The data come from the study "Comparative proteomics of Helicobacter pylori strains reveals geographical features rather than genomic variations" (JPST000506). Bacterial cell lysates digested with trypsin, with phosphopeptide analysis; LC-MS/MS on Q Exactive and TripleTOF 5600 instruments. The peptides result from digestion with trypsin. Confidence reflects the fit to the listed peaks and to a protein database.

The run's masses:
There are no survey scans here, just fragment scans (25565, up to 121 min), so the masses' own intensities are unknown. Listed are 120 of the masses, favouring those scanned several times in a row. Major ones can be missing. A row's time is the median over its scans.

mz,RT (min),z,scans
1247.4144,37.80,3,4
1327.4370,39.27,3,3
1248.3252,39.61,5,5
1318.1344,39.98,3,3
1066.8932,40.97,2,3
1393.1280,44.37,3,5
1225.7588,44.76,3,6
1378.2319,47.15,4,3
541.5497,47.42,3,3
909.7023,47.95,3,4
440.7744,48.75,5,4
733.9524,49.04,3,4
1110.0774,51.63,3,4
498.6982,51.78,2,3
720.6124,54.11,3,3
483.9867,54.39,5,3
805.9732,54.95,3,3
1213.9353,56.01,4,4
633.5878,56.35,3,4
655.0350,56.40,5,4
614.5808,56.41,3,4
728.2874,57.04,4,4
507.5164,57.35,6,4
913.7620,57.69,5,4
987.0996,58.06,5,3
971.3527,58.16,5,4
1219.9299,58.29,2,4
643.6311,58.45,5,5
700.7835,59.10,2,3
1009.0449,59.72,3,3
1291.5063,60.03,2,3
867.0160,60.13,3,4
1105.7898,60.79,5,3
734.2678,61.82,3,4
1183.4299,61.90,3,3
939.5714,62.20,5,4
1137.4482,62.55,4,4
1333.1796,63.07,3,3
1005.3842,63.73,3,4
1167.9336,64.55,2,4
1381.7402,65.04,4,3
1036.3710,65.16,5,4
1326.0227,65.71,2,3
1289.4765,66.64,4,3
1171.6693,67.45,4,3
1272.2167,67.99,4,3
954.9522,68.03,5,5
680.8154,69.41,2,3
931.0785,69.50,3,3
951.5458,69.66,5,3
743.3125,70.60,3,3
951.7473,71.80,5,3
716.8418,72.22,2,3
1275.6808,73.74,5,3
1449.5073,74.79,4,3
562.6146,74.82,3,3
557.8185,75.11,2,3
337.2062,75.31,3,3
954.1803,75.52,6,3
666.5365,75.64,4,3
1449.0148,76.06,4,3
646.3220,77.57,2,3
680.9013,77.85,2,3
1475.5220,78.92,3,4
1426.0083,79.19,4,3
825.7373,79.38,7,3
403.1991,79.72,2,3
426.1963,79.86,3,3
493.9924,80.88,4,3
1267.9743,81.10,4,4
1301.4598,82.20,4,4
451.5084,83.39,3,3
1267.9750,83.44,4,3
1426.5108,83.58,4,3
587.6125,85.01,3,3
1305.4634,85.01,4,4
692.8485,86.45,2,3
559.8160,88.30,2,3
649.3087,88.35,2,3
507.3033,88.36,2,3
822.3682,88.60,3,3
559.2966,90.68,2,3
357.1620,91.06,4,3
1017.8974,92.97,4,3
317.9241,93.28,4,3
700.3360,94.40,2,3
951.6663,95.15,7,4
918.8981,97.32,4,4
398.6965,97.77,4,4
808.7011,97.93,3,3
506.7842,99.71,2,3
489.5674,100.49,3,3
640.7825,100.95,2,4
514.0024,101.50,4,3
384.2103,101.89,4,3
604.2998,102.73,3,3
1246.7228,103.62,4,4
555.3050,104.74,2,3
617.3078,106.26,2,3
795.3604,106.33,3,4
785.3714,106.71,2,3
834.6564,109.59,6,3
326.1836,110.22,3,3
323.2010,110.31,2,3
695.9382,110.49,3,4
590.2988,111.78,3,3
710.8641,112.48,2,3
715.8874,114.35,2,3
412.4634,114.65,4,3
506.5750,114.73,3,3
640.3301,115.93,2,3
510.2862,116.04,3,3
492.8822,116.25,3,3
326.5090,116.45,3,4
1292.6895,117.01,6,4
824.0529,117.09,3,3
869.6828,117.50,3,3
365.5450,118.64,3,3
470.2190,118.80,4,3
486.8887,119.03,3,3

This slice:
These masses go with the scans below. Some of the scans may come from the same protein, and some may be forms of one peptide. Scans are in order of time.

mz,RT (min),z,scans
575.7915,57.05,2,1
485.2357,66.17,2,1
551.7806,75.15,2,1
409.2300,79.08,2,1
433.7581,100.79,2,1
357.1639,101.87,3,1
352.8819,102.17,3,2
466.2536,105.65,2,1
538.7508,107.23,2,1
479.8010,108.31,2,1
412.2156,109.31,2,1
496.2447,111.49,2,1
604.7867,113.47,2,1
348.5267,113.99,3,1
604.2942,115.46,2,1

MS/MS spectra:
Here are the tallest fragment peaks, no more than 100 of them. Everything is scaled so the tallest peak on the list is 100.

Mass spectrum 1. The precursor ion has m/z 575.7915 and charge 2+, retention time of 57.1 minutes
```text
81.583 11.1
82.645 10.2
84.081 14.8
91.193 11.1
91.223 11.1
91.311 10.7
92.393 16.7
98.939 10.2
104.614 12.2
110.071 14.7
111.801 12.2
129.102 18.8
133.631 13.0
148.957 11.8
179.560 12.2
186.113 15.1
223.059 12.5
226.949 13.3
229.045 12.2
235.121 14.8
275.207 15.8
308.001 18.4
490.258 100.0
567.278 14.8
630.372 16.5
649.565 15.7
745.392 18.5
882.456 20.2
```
Ion assignments:
- y2, 275.21
- y5, 630.37
- y6, 745.39
- y7, 882.46
- y8++, 490.26
- y1-H2O, 129.10
- parent-NH3++, 567.28
- internal PH, 235.12
- immonium K-NH3, 84.08
- immonium H, 110.07
Peptide call: GNPHDFAHKK
Estimated probability: 99%
Protein: Heme oxygenase HugZ (hugZ, O25087) (or a close relative)

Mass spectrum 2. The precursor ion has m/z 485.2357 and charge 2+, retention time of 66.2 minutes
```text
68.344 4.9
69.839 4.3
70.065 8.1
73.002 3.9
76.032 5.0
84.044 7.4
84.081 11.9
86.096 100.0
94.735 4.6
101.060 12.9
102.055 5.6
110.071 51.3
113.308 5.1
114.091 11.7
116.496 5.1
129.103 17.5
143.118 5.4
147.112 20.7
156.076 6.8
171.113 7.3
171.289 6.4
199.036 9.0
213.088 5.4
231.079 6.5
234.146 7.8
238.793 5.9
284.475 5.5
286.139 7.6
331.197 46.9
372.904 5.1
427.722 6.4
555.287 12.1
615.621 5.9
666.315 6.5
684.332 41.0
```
Ion assignments:
- y1, 147.11
- y2, 234.15
- y3, 331.20
- y5, 555.29
- y6, 684.33
- y8++, 427.72
- b3, 286.14
- y1-H2O, 129.10
- y6-H2O, 666.32
- internal GL-CO, 143.12
- internal GL, 171.11
- immonium P, 70.07
- immonium E-H2O, 84.04
- immonium K-NH3, 84.08
- immonium L/I, 86.10
- immonium E, 102.06
- immonium H, 110.07
Peptide call: DGLESHPSK
Estimated probability: 99%
Protein: Fibronectin type III domain-containing protein (HGK51_03650, A0ABD7CEB1)

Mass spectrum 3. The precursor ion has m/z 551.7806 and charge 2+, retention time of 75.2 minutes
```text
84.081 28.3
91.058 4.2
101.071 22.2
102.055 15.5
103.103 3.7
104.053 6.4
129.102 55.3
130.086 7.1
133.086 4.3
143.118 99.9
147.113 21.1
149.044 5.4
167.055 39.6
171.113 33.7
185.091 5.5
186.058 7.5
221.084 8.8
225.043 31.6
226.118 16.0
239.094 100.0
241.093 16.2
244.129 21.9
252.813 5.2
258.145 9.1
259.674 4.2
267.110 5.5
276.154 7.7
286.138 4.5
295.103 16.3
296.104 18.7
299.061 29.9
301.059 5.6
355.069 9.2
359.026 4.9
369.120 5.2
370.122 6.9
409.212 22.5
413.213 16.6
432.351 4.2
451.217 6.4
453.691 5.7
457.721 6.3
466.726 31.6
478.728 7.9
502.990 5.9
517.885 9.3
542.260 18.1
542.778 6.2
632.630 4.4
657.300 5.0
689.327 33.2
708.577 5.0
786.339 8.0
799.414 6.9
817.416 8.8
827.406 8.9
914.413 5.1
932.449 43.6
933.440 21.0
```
Ion assignments:
- y1, 147.11
- y2, 276.15
- y3, 413.21
- y4, 542.26
- y5, 689.33
- y6, 817.42
- y6++, 409.21
- y7, 932.45
- y7++, 466.73
- b2, 171.11
- b3, 286.14
- b7, 827.41
- b8++, 478.73
- y1-H2O, 129.10
- y1-NH3, 130.09
- y6-H2O, 799.41
- y7-H2O++, 457.72
- a2, 143.12
- a3, 258.15
- parent-H2O++, 542.78
- internal DK, 244.13
- internal EH, 267.11
- immonium K-NH3, 84.08
- immonium E, 102.06
Peptide call: AVDKFEHEK
Estimated probability: 99%
Protein: RNA polymerase sigma factor RpoD (rpoD, Q9ZMY3)

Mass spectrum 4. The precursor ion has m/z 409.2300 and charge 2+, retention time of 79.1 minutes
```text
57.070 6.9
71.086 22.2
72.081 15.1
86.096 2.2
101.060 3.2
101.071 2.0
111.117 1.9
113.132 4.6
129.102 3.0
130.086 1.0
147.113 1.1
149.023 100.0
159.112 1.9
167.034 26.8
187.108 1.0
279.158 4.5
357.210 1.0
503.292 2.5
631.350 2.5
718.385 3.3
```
Ion assignments:
- y4, 503.29
- y5, 631.35
- y6, 718.39
- b2, 187.11
- a2, 159.11
- immonium V, 72.08
- immonium L/I, 86.10
- immonium Q, 101.07
Peptide call: VSQNLTR
Estimated probability: 90%
Protein: Fibronectin type III domain-containing protein (HGK51_03650, A0ABD7CEB1)

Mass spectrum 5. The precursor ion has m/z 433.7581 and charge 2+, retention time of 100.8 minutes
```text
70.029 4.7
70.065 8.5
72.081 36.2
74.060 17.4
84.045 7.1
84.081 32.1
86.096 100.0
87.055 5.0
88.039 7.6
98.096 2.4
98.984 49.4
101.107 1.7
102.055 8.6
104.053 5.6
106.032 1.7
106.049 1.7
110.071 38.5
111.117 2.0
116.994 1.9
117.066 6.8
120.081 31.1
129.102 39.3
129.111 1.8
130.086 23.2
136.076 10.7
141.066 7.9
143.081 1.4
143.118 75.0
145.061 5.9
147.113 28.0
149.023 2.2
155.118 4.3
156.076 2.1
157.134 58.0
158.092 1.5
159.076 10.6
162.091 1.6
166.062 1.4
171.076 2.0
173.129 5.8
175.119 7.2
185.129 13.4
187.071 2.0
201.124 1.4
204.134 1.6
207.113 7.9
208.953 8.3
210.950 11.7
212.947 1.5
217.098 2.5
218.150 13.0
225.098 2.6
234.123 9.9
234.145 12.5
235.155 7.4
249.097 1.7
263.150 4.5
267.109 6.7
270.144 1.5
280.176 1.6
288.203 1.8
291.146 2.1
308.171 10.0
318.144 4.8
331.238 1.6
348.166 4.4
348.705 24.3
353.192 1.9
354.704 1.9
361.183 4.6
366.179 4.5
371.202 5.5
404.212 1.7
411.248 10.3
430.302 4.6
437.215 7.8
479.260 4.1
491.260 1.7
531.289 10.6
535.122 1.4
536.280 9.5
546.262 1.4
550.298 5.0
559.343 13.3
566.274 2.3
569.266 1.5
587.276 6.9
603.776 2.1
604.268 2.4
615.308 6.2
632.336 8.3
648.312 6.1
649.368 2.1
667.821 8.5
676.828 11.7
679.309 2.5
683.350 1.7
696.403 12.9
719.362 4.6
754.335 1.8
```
Ion assignments:
- y1, 147.11
- y2, 218.15
- y3, 331.24
- y4, 430.30
- y5, 559.34
- y5++, 280.18
- y6, 696.40
- y6++, 348.71
- b2, 308.17
- b3, 437.22
- b4, 536.28
- b5, 649.37
- y1-H2O, 129.10
- y1-NH3, 130.09
- y2-NH3, 201.12
- a1, 143.12
- internal LA-CO, 157.13
- internal LA, 185.13
- internal HE-H2O, 249.10
- internal HE, 267.11
- internal HEV-H2O, 348.17
- internal HEV, 366.18
- internal HEVL, 479.26
- immonium V, 72.08
- immonium E-H2O, 84.05
- immonium K-NH3, 84.08
- immonium L/I, 86.10
- immonium K, 101.11
- immonium E, 102.06
- immonium H, 110.07
Peptide call: (cam)-LHEVLAK
Estimated probability: 90%
Protein: a variant or close relative of Protein GrpE (grpE, A0AAE7DTC8)

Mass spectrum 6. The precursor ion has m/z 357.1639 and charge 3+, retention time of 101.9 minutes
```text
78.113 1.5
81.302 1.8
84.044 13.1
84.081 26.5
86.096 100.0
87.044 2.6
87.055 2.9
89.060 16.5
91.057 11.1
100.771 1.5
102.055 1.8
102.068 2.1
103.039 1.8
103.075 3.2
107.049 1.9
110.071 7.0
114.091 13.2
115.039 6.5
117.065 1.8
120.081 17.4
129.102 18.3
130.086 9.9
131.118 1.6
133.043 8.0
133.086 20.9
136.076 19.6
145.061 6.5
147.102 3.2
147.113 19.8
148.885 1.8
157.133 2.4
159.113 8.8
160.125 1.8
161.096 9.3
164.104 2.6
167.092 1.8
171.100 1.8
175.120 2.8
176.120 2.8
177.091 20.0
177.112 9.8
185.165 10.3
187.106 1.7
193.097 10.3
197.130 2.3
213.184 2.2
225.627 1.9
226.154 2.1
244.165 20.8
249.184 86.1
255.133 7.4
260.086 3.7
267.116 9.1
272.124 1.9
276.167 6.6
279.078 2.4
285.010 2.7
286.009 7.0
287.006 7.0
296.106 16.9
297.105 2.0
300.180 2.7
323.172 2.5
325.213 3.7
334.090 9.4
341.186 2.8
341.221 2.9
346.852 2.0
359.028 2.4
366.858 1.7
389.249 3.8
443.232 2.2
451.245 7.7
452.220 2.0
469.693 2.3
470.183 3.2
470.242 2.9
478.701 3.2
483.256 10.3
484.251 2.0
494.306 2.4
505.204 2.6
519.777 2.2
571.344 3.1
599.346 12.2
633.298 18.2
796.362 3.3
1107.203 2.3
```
Ion assignments:
- y1, 147.11
- y2++, 171.10
- y4, 633.30
- y5, 796.36
- y6++, 478.70
- y1-H2O, 129.10
- y1-NH3, 130.09
- y3-H2O, 452.22
- y6-H2O++, 469.69
- y6-NH3++, 470.18
- immonium E-H2O, 84.04
- immonium K-NH3, 84.08
- immonium L/I, 86.10
- immonium E, 102.06
- immonium H, 110.07
- immonium C(cam), 133.04
- immonium Y, 136.08
Peptide call: IC(cam)YYEH(cam)K
Estimated probability: 75%
Protein: Sodium:calcium antiporter (RGC53_02215, A0AAW8XC22), if the peptide is right

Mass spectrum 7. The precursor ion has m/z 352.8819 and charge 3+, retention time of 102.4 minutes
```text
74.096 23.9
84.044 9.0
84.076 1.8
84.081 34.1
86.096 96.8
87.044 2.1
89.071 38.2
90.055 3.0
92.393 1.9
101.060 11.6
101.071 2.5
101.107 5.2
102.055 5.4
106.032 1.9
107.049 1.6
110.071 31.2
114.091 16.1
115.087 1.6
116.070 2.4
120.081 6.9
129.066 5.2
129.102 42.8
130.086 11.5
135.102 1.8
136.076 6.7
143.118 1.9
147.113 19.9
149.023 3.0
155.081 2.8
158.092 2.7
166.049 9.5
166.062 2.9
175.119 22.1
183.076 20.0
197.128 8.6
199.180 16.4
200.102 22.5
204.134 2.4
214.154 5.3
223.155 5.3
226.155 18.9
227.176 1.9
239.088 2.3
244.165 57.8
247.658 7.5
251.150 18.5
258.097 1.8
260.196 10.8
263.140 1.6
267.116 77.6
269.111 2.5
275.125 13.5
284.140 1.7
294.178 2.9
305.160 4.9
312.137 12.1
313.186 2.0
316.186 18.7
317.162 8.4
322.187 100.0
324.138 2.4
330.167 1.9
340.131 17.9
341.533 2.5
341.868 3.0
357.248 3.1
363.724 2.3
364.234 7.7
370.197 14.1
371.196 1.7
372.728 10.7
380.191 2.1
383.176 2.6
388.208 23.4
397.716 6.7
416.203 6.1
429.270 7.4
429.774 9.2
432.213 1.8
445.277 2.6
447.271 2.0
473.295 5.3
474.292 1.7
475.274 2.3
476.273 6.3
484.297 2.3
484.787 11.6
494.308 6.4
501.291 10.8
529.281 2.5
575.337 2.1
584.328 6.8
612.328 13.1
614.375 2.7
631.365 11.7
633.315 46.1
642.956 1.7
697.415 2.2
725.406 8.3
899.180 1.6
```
Ion assignments:
- y1, 147.11
- y2, 244.17
- y3, 357.25
- y4, 494.31
- y4++, 247.66
- y5, 631.37
- y5++, 316.19
- y6++, 372.73
- y7++, 429.27
- b2, 200.10
- b3, 313.19
- y1-H2O, 129.10
- y1-NH3, 130.09
- y2-H2O, 226.16
- y8-NH3++, 484.79
- b2-NH3, 183.08
- internal IIH, 364.23
- internal IHH, 388.21
- internal IIHH, 501.29
- immonium Q-NH3, 84.04
- immonium K-NH3, 84.08
- immonium L/I, 86.10
- immonium Q, 101.07
- immonium K, 101.11
- immonium H, 110.07
Peptide call: AQIIHHIPK
Estimated probability: 75%

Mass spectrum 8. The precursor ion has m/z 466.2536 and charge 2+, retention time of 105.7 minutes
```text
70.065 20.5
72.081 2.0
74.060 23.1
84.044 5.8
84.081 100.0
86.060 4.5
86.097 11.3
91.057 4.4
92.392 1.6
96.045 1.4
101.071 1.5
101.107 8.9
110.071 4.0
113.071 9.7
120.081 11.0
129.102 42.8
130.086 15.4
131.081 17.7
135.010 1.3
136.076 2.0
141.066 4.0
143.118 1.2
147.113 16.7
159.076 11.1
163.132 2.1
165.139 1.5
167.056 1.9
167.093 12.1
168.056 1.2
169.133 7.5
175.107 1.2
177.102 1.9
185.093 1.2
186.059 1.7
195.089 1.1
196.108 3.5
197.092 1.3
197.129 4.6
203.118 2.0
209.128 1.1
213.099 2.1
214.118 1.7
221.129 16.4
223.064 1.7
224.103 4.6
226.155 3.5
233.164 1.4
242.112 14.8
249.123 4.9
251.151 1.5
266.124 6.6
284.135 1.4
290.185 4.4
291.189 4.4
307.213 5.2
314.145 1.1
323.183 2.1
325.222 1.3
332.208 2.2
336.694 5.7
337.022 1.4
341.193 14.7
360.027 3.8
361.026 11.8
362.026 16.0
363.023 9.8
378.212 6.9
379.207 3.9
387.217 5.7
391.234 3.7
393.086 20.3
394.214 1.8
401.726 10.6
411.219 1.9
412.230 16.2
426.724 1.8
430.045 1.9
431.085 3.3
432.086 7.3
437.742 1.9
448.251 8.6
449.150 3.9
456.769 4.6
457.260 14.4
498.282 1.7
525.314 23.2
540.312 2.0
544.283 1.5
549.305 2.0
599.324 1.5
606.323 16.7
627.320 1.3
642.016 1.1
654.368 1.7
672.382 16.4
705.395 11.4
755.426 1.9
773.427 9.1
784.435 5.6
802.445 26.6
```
Ion assignments:
- y1, 147.11
- y2, 341.19
- y3, 412.23
- y4, 525.31
- y5, 672.38
- y5++, 336.69
- y6, 773.43
- y6++, 387.22
- y7++, 437.74
- b2, 159.08
- y1-H2O, 129.10
- y1-NH3, 130.09
- y2-H2O, 323.18
- y6-H2O, 755.43
- y6-H2O++, 378.21
- b2-H2O, 141.07
- b3-H2O, 242.11
- a2, 131.08
- internal LAH(cam), 379.21
- immonium T, 74.06
- immonium K-NH3, 84.08
- immonium L/I, 86.10
- immonium K, 101.11
- immonium H, 110.07
- immonium F, 120.08
Peptide call: GTTFLAH(cam)K
Estimated probability: 90%
Protein: Phosphoglycerate kinase (pgk, P56154)

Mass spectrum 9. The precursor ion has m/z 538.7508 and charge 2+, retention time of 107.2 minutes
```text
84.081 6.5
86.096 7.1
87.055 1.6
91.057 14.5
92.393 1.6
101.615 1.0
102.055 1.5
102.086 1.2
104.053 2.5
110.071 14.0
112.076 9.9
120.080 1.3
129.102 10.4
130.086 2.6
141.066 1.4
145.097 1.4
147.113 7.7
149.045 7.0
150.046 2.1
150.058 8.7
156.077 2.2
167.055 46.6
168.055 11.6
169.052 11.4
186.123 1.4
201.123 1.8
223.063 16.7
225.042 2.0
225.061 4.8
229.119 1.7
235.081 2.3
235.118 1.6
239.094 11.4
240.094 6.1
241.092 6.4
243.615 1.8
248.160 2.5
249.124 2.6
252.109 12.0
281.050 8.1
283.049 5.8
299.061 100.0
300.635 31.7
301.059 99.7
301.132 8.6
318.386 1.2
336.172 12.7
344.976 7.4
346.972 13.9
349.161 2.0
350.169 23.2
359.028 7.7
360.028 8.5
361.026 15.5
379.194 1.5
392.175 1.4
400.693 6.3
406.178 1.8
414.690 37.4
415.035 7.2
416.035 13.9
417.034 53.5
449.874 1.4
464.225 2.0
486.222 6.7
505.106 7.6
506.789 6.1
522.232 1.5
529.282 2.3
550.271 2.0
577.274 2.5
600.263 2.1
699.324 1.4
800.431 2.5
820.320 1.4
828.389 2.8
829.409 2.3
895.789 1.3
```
Ion assignments:
- y1, 150.06
- y2, 249.12
- b2, 252.11
- b3, 349.16
- b4, 486.22
- b4++, 243.62
- b5, 600.26
- b5++, 300.64
- b6++, 350.17
- b7++, 414.69
- b8++, 464.23
- b2-NH3, 235.08
- b7-NH3++, 406.18
- internal PHNVE, 577.27
- immonium N, 87.06
- immonium E, 102.06
- immonium M, 104.05
- immonium H, 110.07
Peptide call: HNPHNVEVM
Estimated probability: 99%
Protein: a variant or close relative of Heme oxygenase HugZ (hugZ, O25087)

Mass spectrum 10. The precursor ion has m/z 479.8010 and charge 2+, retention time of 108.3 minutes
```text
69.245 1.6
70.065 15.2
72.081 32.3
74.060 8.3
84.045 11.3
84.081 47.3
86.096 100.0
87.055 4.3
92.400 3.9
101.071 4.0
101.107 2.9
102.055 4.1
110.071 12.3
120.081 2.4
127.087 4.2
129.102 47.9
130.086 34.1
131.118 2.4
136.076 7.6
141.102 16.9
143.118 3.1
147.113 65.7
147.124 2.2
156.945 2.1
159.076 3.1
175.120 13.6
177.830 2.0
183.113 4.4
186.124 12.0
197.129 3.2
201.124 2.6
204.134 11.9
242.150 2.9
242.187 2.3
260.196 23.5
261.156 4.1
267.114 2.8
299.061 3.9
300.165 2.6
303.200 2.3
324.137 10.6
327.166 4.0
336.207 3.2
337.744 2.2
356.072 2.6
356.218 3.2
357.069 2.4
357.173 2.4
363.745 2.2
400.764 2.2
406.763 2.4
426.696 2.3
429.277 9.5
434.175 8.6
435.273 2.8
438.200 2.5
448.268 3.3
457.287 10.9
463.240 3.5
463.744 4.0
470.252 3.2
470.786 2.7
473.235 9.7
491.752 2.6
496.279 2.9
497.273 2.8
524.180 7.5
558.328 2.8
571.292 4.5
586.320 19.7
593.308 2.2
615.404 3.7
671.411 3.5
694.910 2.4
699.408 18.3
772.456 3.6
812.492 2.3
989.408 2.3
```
Ion assignments:
- y1, 147.11
- y2, 260.20
- y5, 615.40
- y6++, 400.76
- y7++, 429.28
- b2, 159.08
- b4, 473.24
- b5, 586.32
- b6, 699.41
- b7, 812.49
- y1-H2O, 129.10
- y1-NH3, 130.09
- y2-H2O, 242.19
- b3-NH3, 327.17
- a1, 74.06
- a6, 671.41
- internal EII, 356.22
- immonium E-H2O, 84.05
- immonium K-NH3, 84.08
- immonium L/I, 86.10
- immonium K, 101.11
- immonium E, 102.06
Peptide call: TGK(cam)EIIIK
Estimated probability: 70%
Protein: a variant or close relative of Isocitrate dehydrogenase [NADP] (icd, P56063), if the peptide is right

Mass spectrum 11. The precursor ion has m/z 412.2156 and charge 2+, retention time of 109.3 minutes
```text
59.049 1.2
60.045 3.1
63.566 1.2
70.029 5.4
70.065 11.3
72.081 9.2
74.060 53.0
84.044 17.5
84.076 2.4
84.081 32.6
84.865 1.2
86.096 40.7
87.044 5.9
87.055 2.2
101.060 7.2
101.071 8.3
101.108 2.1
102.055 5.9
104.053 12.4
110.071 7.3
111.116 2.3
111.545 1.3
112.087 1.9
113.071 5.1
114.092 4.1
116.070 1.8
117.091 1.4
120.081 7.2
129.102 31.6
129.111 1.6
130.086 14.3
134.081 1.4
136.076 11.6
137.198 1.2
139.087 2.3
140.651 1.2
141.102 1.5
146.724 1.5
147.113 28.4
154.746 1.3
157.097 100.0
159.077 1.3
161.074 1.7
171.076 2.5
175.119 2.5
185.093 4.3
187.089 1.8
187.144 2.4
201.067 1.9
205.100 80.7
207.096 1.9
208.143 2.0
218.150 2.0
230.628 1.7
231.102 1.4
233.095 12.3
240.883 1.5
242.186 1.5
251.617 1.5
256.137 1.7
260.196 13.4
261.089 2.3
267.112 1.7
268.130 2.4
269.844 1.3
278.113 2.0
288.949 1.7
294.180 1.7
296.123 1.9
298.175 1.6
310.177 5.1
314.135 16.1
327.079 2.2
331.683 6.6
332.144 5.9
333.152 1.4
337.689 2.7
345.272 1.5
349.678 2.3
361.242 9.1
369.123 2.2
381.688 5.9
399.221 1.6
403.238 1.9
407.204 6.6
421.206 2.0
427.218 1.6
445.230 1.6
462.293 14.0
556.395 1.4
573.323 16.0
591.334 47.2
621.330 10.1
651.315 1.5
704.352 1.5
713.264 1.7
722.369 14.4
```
Ion assignments:
- y1, 147.11
- y2, 260.20
- y3, 361.24
- y4, 462.29
- y5, 591.33
- y6, 722.37
- b2, 233.10
- y1-H2O, 129.10
- y1-NH3, 130.09
- y2-H2O, 242.19
- y5-H2O, 573.32
- a1, 74.06
- a2, 205.10
- internal ME, 261.09
- internal ETT-H2O, 314.14
- internal ETT, 332.14
- internal ETTL, 445.23
- immonium E-H2O, 84.04
- immonium K-NH3, 84.08
- immonium L/I, 86.10
- immonium K, 101.11
- immonium E, 102.06
- immonium M, 104.05
Peptide call: TMETTLK
Estimated probability: 99%
Protein: RNA polymerase sigma factor RpoD (rpoD, Q9ZMY3)

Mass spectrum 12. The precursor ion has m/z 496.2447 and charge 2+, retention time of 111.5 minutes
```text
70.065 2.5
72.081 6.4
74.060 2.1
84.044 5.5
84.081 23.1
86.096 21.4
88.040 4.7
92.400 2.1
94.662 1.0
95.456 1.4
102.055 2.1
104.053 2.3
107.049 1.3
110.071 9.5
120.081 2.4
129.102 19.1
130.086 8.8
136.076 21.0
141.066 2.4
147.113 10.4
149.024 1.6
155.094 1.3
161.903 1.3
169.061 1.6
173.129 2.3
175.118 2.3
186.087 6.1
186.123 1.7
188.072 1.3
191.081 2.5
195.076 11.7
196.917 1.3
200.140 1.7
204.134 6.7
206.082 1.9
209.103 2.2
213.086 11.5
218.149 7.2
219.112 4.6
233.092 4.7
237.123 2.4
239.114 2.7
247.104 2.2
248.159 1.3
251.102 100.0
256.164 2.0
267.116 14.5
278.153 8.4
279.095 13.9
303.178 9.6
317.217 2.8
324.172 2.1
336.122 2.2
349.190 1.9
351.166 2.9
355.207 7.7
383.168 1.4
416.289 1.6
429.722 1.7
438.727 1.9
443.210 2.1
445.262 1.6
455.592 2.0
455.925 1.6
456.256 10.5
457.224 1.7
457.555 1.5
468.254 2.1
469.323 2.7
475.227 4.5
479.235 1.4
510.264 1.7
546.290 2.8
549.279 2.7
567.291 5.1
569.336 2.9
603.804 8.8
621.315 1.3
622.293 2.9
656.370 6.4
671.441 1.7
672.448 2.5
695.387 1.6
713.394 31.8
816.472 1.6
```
Ion assignments:
- y1, 147.11
- y2, 218.15
- y3, 355.21
- y4, 456.26
- y5, 569.34
- y6, 656.37
- y7, 713.39
- y8++, 438.73
- b2, 279.10
- b3, 336.12
- y1-H2O, 129.10
- y1-NH3, 130.09
- y2-H2O, 200.14
- y7-H2O, 695.39
- y8-H2O++, 429.72
- a1, 88.04
- a2, 251.10
- internal HA, 209.10
- internal TH, 239.11
- immonium T, 74.06
- immonium K-NH3, 84.08
- immonium L/I, 86.10
- immonium H, 110.07
- immonium Y, 136.08
Peptide call: DYGSITHAK
Estimated probability: 99%
Protein: DNA repair protein RecN (F7218_02750, A0A7K1NZC0)

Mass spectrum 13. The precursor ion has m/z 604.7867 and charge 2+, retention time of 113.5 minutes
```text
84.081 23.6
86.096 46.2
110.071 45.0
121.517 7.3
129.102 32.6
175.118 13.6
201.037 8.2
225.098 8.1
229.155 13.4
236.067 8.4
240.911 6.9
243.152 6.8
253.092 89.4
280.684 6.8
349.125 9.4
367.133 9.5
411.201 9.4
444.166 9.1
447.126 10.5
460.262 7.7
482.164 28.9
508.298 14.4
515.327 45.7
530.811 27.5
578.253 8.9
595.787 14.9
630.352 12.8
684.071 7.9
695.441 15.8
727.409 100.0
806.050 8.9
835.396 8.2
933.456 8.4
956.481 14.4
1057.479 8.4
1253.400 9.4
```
Ion assignments:
- y1, 175.12
- y5, 515.33
- y6, 630.35
- y7, 727.41
- y9, 956.48
- b2, 253.09
- b3, 367.13
- b4, 482.16
- b3-H2O, 349.13
- a2, 225.10
- parent-H2O++, 595.79
- immonium L/I, 86.10
- immonium H, 110.07
Peptide call: DHNDPN(deam)GLVAR
Estimated probability: 99%
Protein: Type IV secretion system protein CagE (cagE, Q48252)

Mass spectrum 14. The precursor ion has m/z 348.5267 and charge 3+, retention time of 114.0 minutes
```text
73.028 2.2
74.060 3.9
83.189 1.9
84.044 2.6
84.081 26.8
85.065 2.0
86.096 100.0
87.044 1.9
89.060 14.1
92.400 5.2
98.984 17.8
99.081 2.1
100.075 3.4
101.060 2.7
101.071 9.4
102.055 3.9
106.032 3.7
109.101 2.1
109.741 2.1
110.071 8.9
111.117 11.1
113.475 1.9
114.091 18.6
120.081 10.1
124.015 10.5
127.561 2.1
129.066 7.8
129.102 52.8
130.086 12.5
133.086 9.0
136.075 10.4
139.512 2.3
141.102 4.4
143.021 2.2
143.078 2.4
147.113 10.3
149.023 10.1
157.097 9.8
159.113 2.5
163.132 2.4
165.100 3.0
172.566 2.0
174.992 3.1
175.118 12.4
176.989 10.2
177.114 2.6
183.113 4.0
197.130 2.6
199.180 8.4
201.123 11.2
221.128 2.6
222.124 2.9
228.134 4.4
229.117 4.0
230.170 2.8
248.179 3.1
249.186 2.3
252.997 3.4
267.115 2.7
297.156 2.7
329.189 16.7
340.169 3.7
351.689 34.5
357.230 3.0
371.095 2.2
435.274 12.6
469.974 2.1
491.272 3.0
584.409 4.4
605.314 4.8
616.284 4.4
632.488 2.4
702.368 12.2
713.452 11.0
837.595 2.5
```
Ion assignments:
- y1, 147.11
- y1++, 74.06
- y3, 491.27
- y4, 605.31
- y5, 702.37
- y5++, 351.69
- y1-H2O, 129.10
- y1-NH3, 130.09
- a2, 199.18
- immonium K-NH3, 84.08
- immonium L/I, 86.10
Peptide call: ILDPNM(cam)RK
Estimated probability: 50%
Protein: Large ribosomal subunit assembly factor BipA (bipA, O25225), if the peptide is right

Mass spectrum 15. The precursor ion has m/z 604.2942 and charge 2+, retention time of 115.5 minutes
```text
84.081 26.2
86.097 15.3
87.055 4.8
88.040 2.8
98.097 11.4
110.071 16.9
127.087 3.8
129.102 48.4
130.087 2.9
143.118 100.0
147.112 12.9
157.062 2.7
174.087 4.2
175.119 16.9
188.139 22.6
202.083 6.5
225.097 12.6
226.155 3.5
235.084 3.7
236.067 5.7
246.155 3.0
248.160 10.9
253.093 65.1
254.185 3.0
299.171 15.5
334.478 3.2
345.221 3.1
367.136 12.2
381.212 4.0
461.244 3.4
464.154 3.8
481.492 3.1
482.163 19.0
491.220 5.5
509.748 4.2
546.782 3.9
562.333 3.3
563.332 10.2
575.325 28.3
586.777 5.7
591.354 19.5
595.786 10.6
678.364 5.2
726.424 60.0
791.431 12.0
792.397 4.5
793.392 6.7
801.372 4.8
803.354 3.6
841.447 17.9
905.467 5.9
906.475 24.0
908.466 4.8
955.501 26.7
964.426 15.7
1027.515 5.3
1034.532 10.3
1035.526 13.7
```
Compared with scan 13, this peptide measures about 0.98 Da lighter. Recurring here: scan 13's b2, b3, b4 and y1. Shifted by that mass: that scan's y7 to 726.42, y9 to 955.50.
Ion assignments:
- y1, 175.12
- y2, 246.16
- y3, 345.22
- y7, 726.42
- y8, 841.45
- y9, 955.50
- y10++, 546.78
- b2, 253.09
- b3, 367.14
- b4, 482.16
- b2-H2O, 235.08
- b4-H2O, 464.15
- a1, 88.04
- a2, 225.10
- parent-NH3++, 595.79
- immonium L/I, 86.10
- immonium N, 87.06
- immonium H, 110.07
Peptide call: DHNDPNGLVAR
Estimated probability: 99%
Protein: Type IV secretion system protein CagE (cagE, Q48252)

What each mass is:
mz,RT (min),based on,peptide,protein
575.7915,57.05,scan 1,GNPHDFAHKK,hugZ (or a close relative)
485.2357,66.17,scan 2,DGLESHPSK,Fibronectin type III domain-containing protein (A0ABD7CEB1)
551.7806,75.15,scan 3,AVDKFEHEK,rpoD
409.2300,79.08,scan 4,VSQNLTR,Fibronectin type III domain-containing protein (A0ABD7CEB1)
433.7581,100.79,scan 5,(cam)-LHEVLAK,a variant or close relative of grpE
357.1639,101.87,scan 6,IC(cam)YYEH(cam)K (uncertain),"Sodium:calcium antiporter (A0AAW8XC22), if the peptide is right"
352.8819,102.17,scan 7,AQIIHHIPK (uncertain),-
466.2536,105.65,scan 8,GTTFLAH(cam)K,pgk
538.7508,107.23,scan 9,HNPHNVEVM,a variant or close relative of hugZ
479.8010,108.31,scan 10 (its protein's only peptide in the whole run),TGK(cam)EIIIK (uncertain),"a variant or close relative of icd, if the peptide is right (rests on one peptide)"
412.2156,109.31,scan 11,TMETTLK,rpoD
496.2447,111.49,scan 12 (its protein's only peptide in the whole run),DYGSITHAK,DNA repair protein RecN (A0A7K1NZC0) (rests on one peptide)
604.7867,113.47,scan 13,DHNDPN(deam)GLVAR,cagE
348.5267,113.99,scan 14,ILDPNM(cam)RK (uncertain),"bipA, if the peptide is right"
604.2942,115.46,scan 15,DHNDPNGLVAR,cagE

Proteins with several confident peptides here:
- Scans 1 and 9: 2 peptides of Heme oxygenase HugZ (hugZ, O25087) or of its close relatives.
- Scans 2 and 4: 2 peptides of Fibronectin type III domain-containing protein (HGK51_03650, A0ABD7CEB1). These scans cover residues 239-245 and 399-407 of its 415 residues.
- Scans 3 and 11: 2 peptides of RNA polymerase sigma factor RpoD (rpoD, Q9ZMY3). These scans cover residues 340-346 and 482-490 of its 681 residues.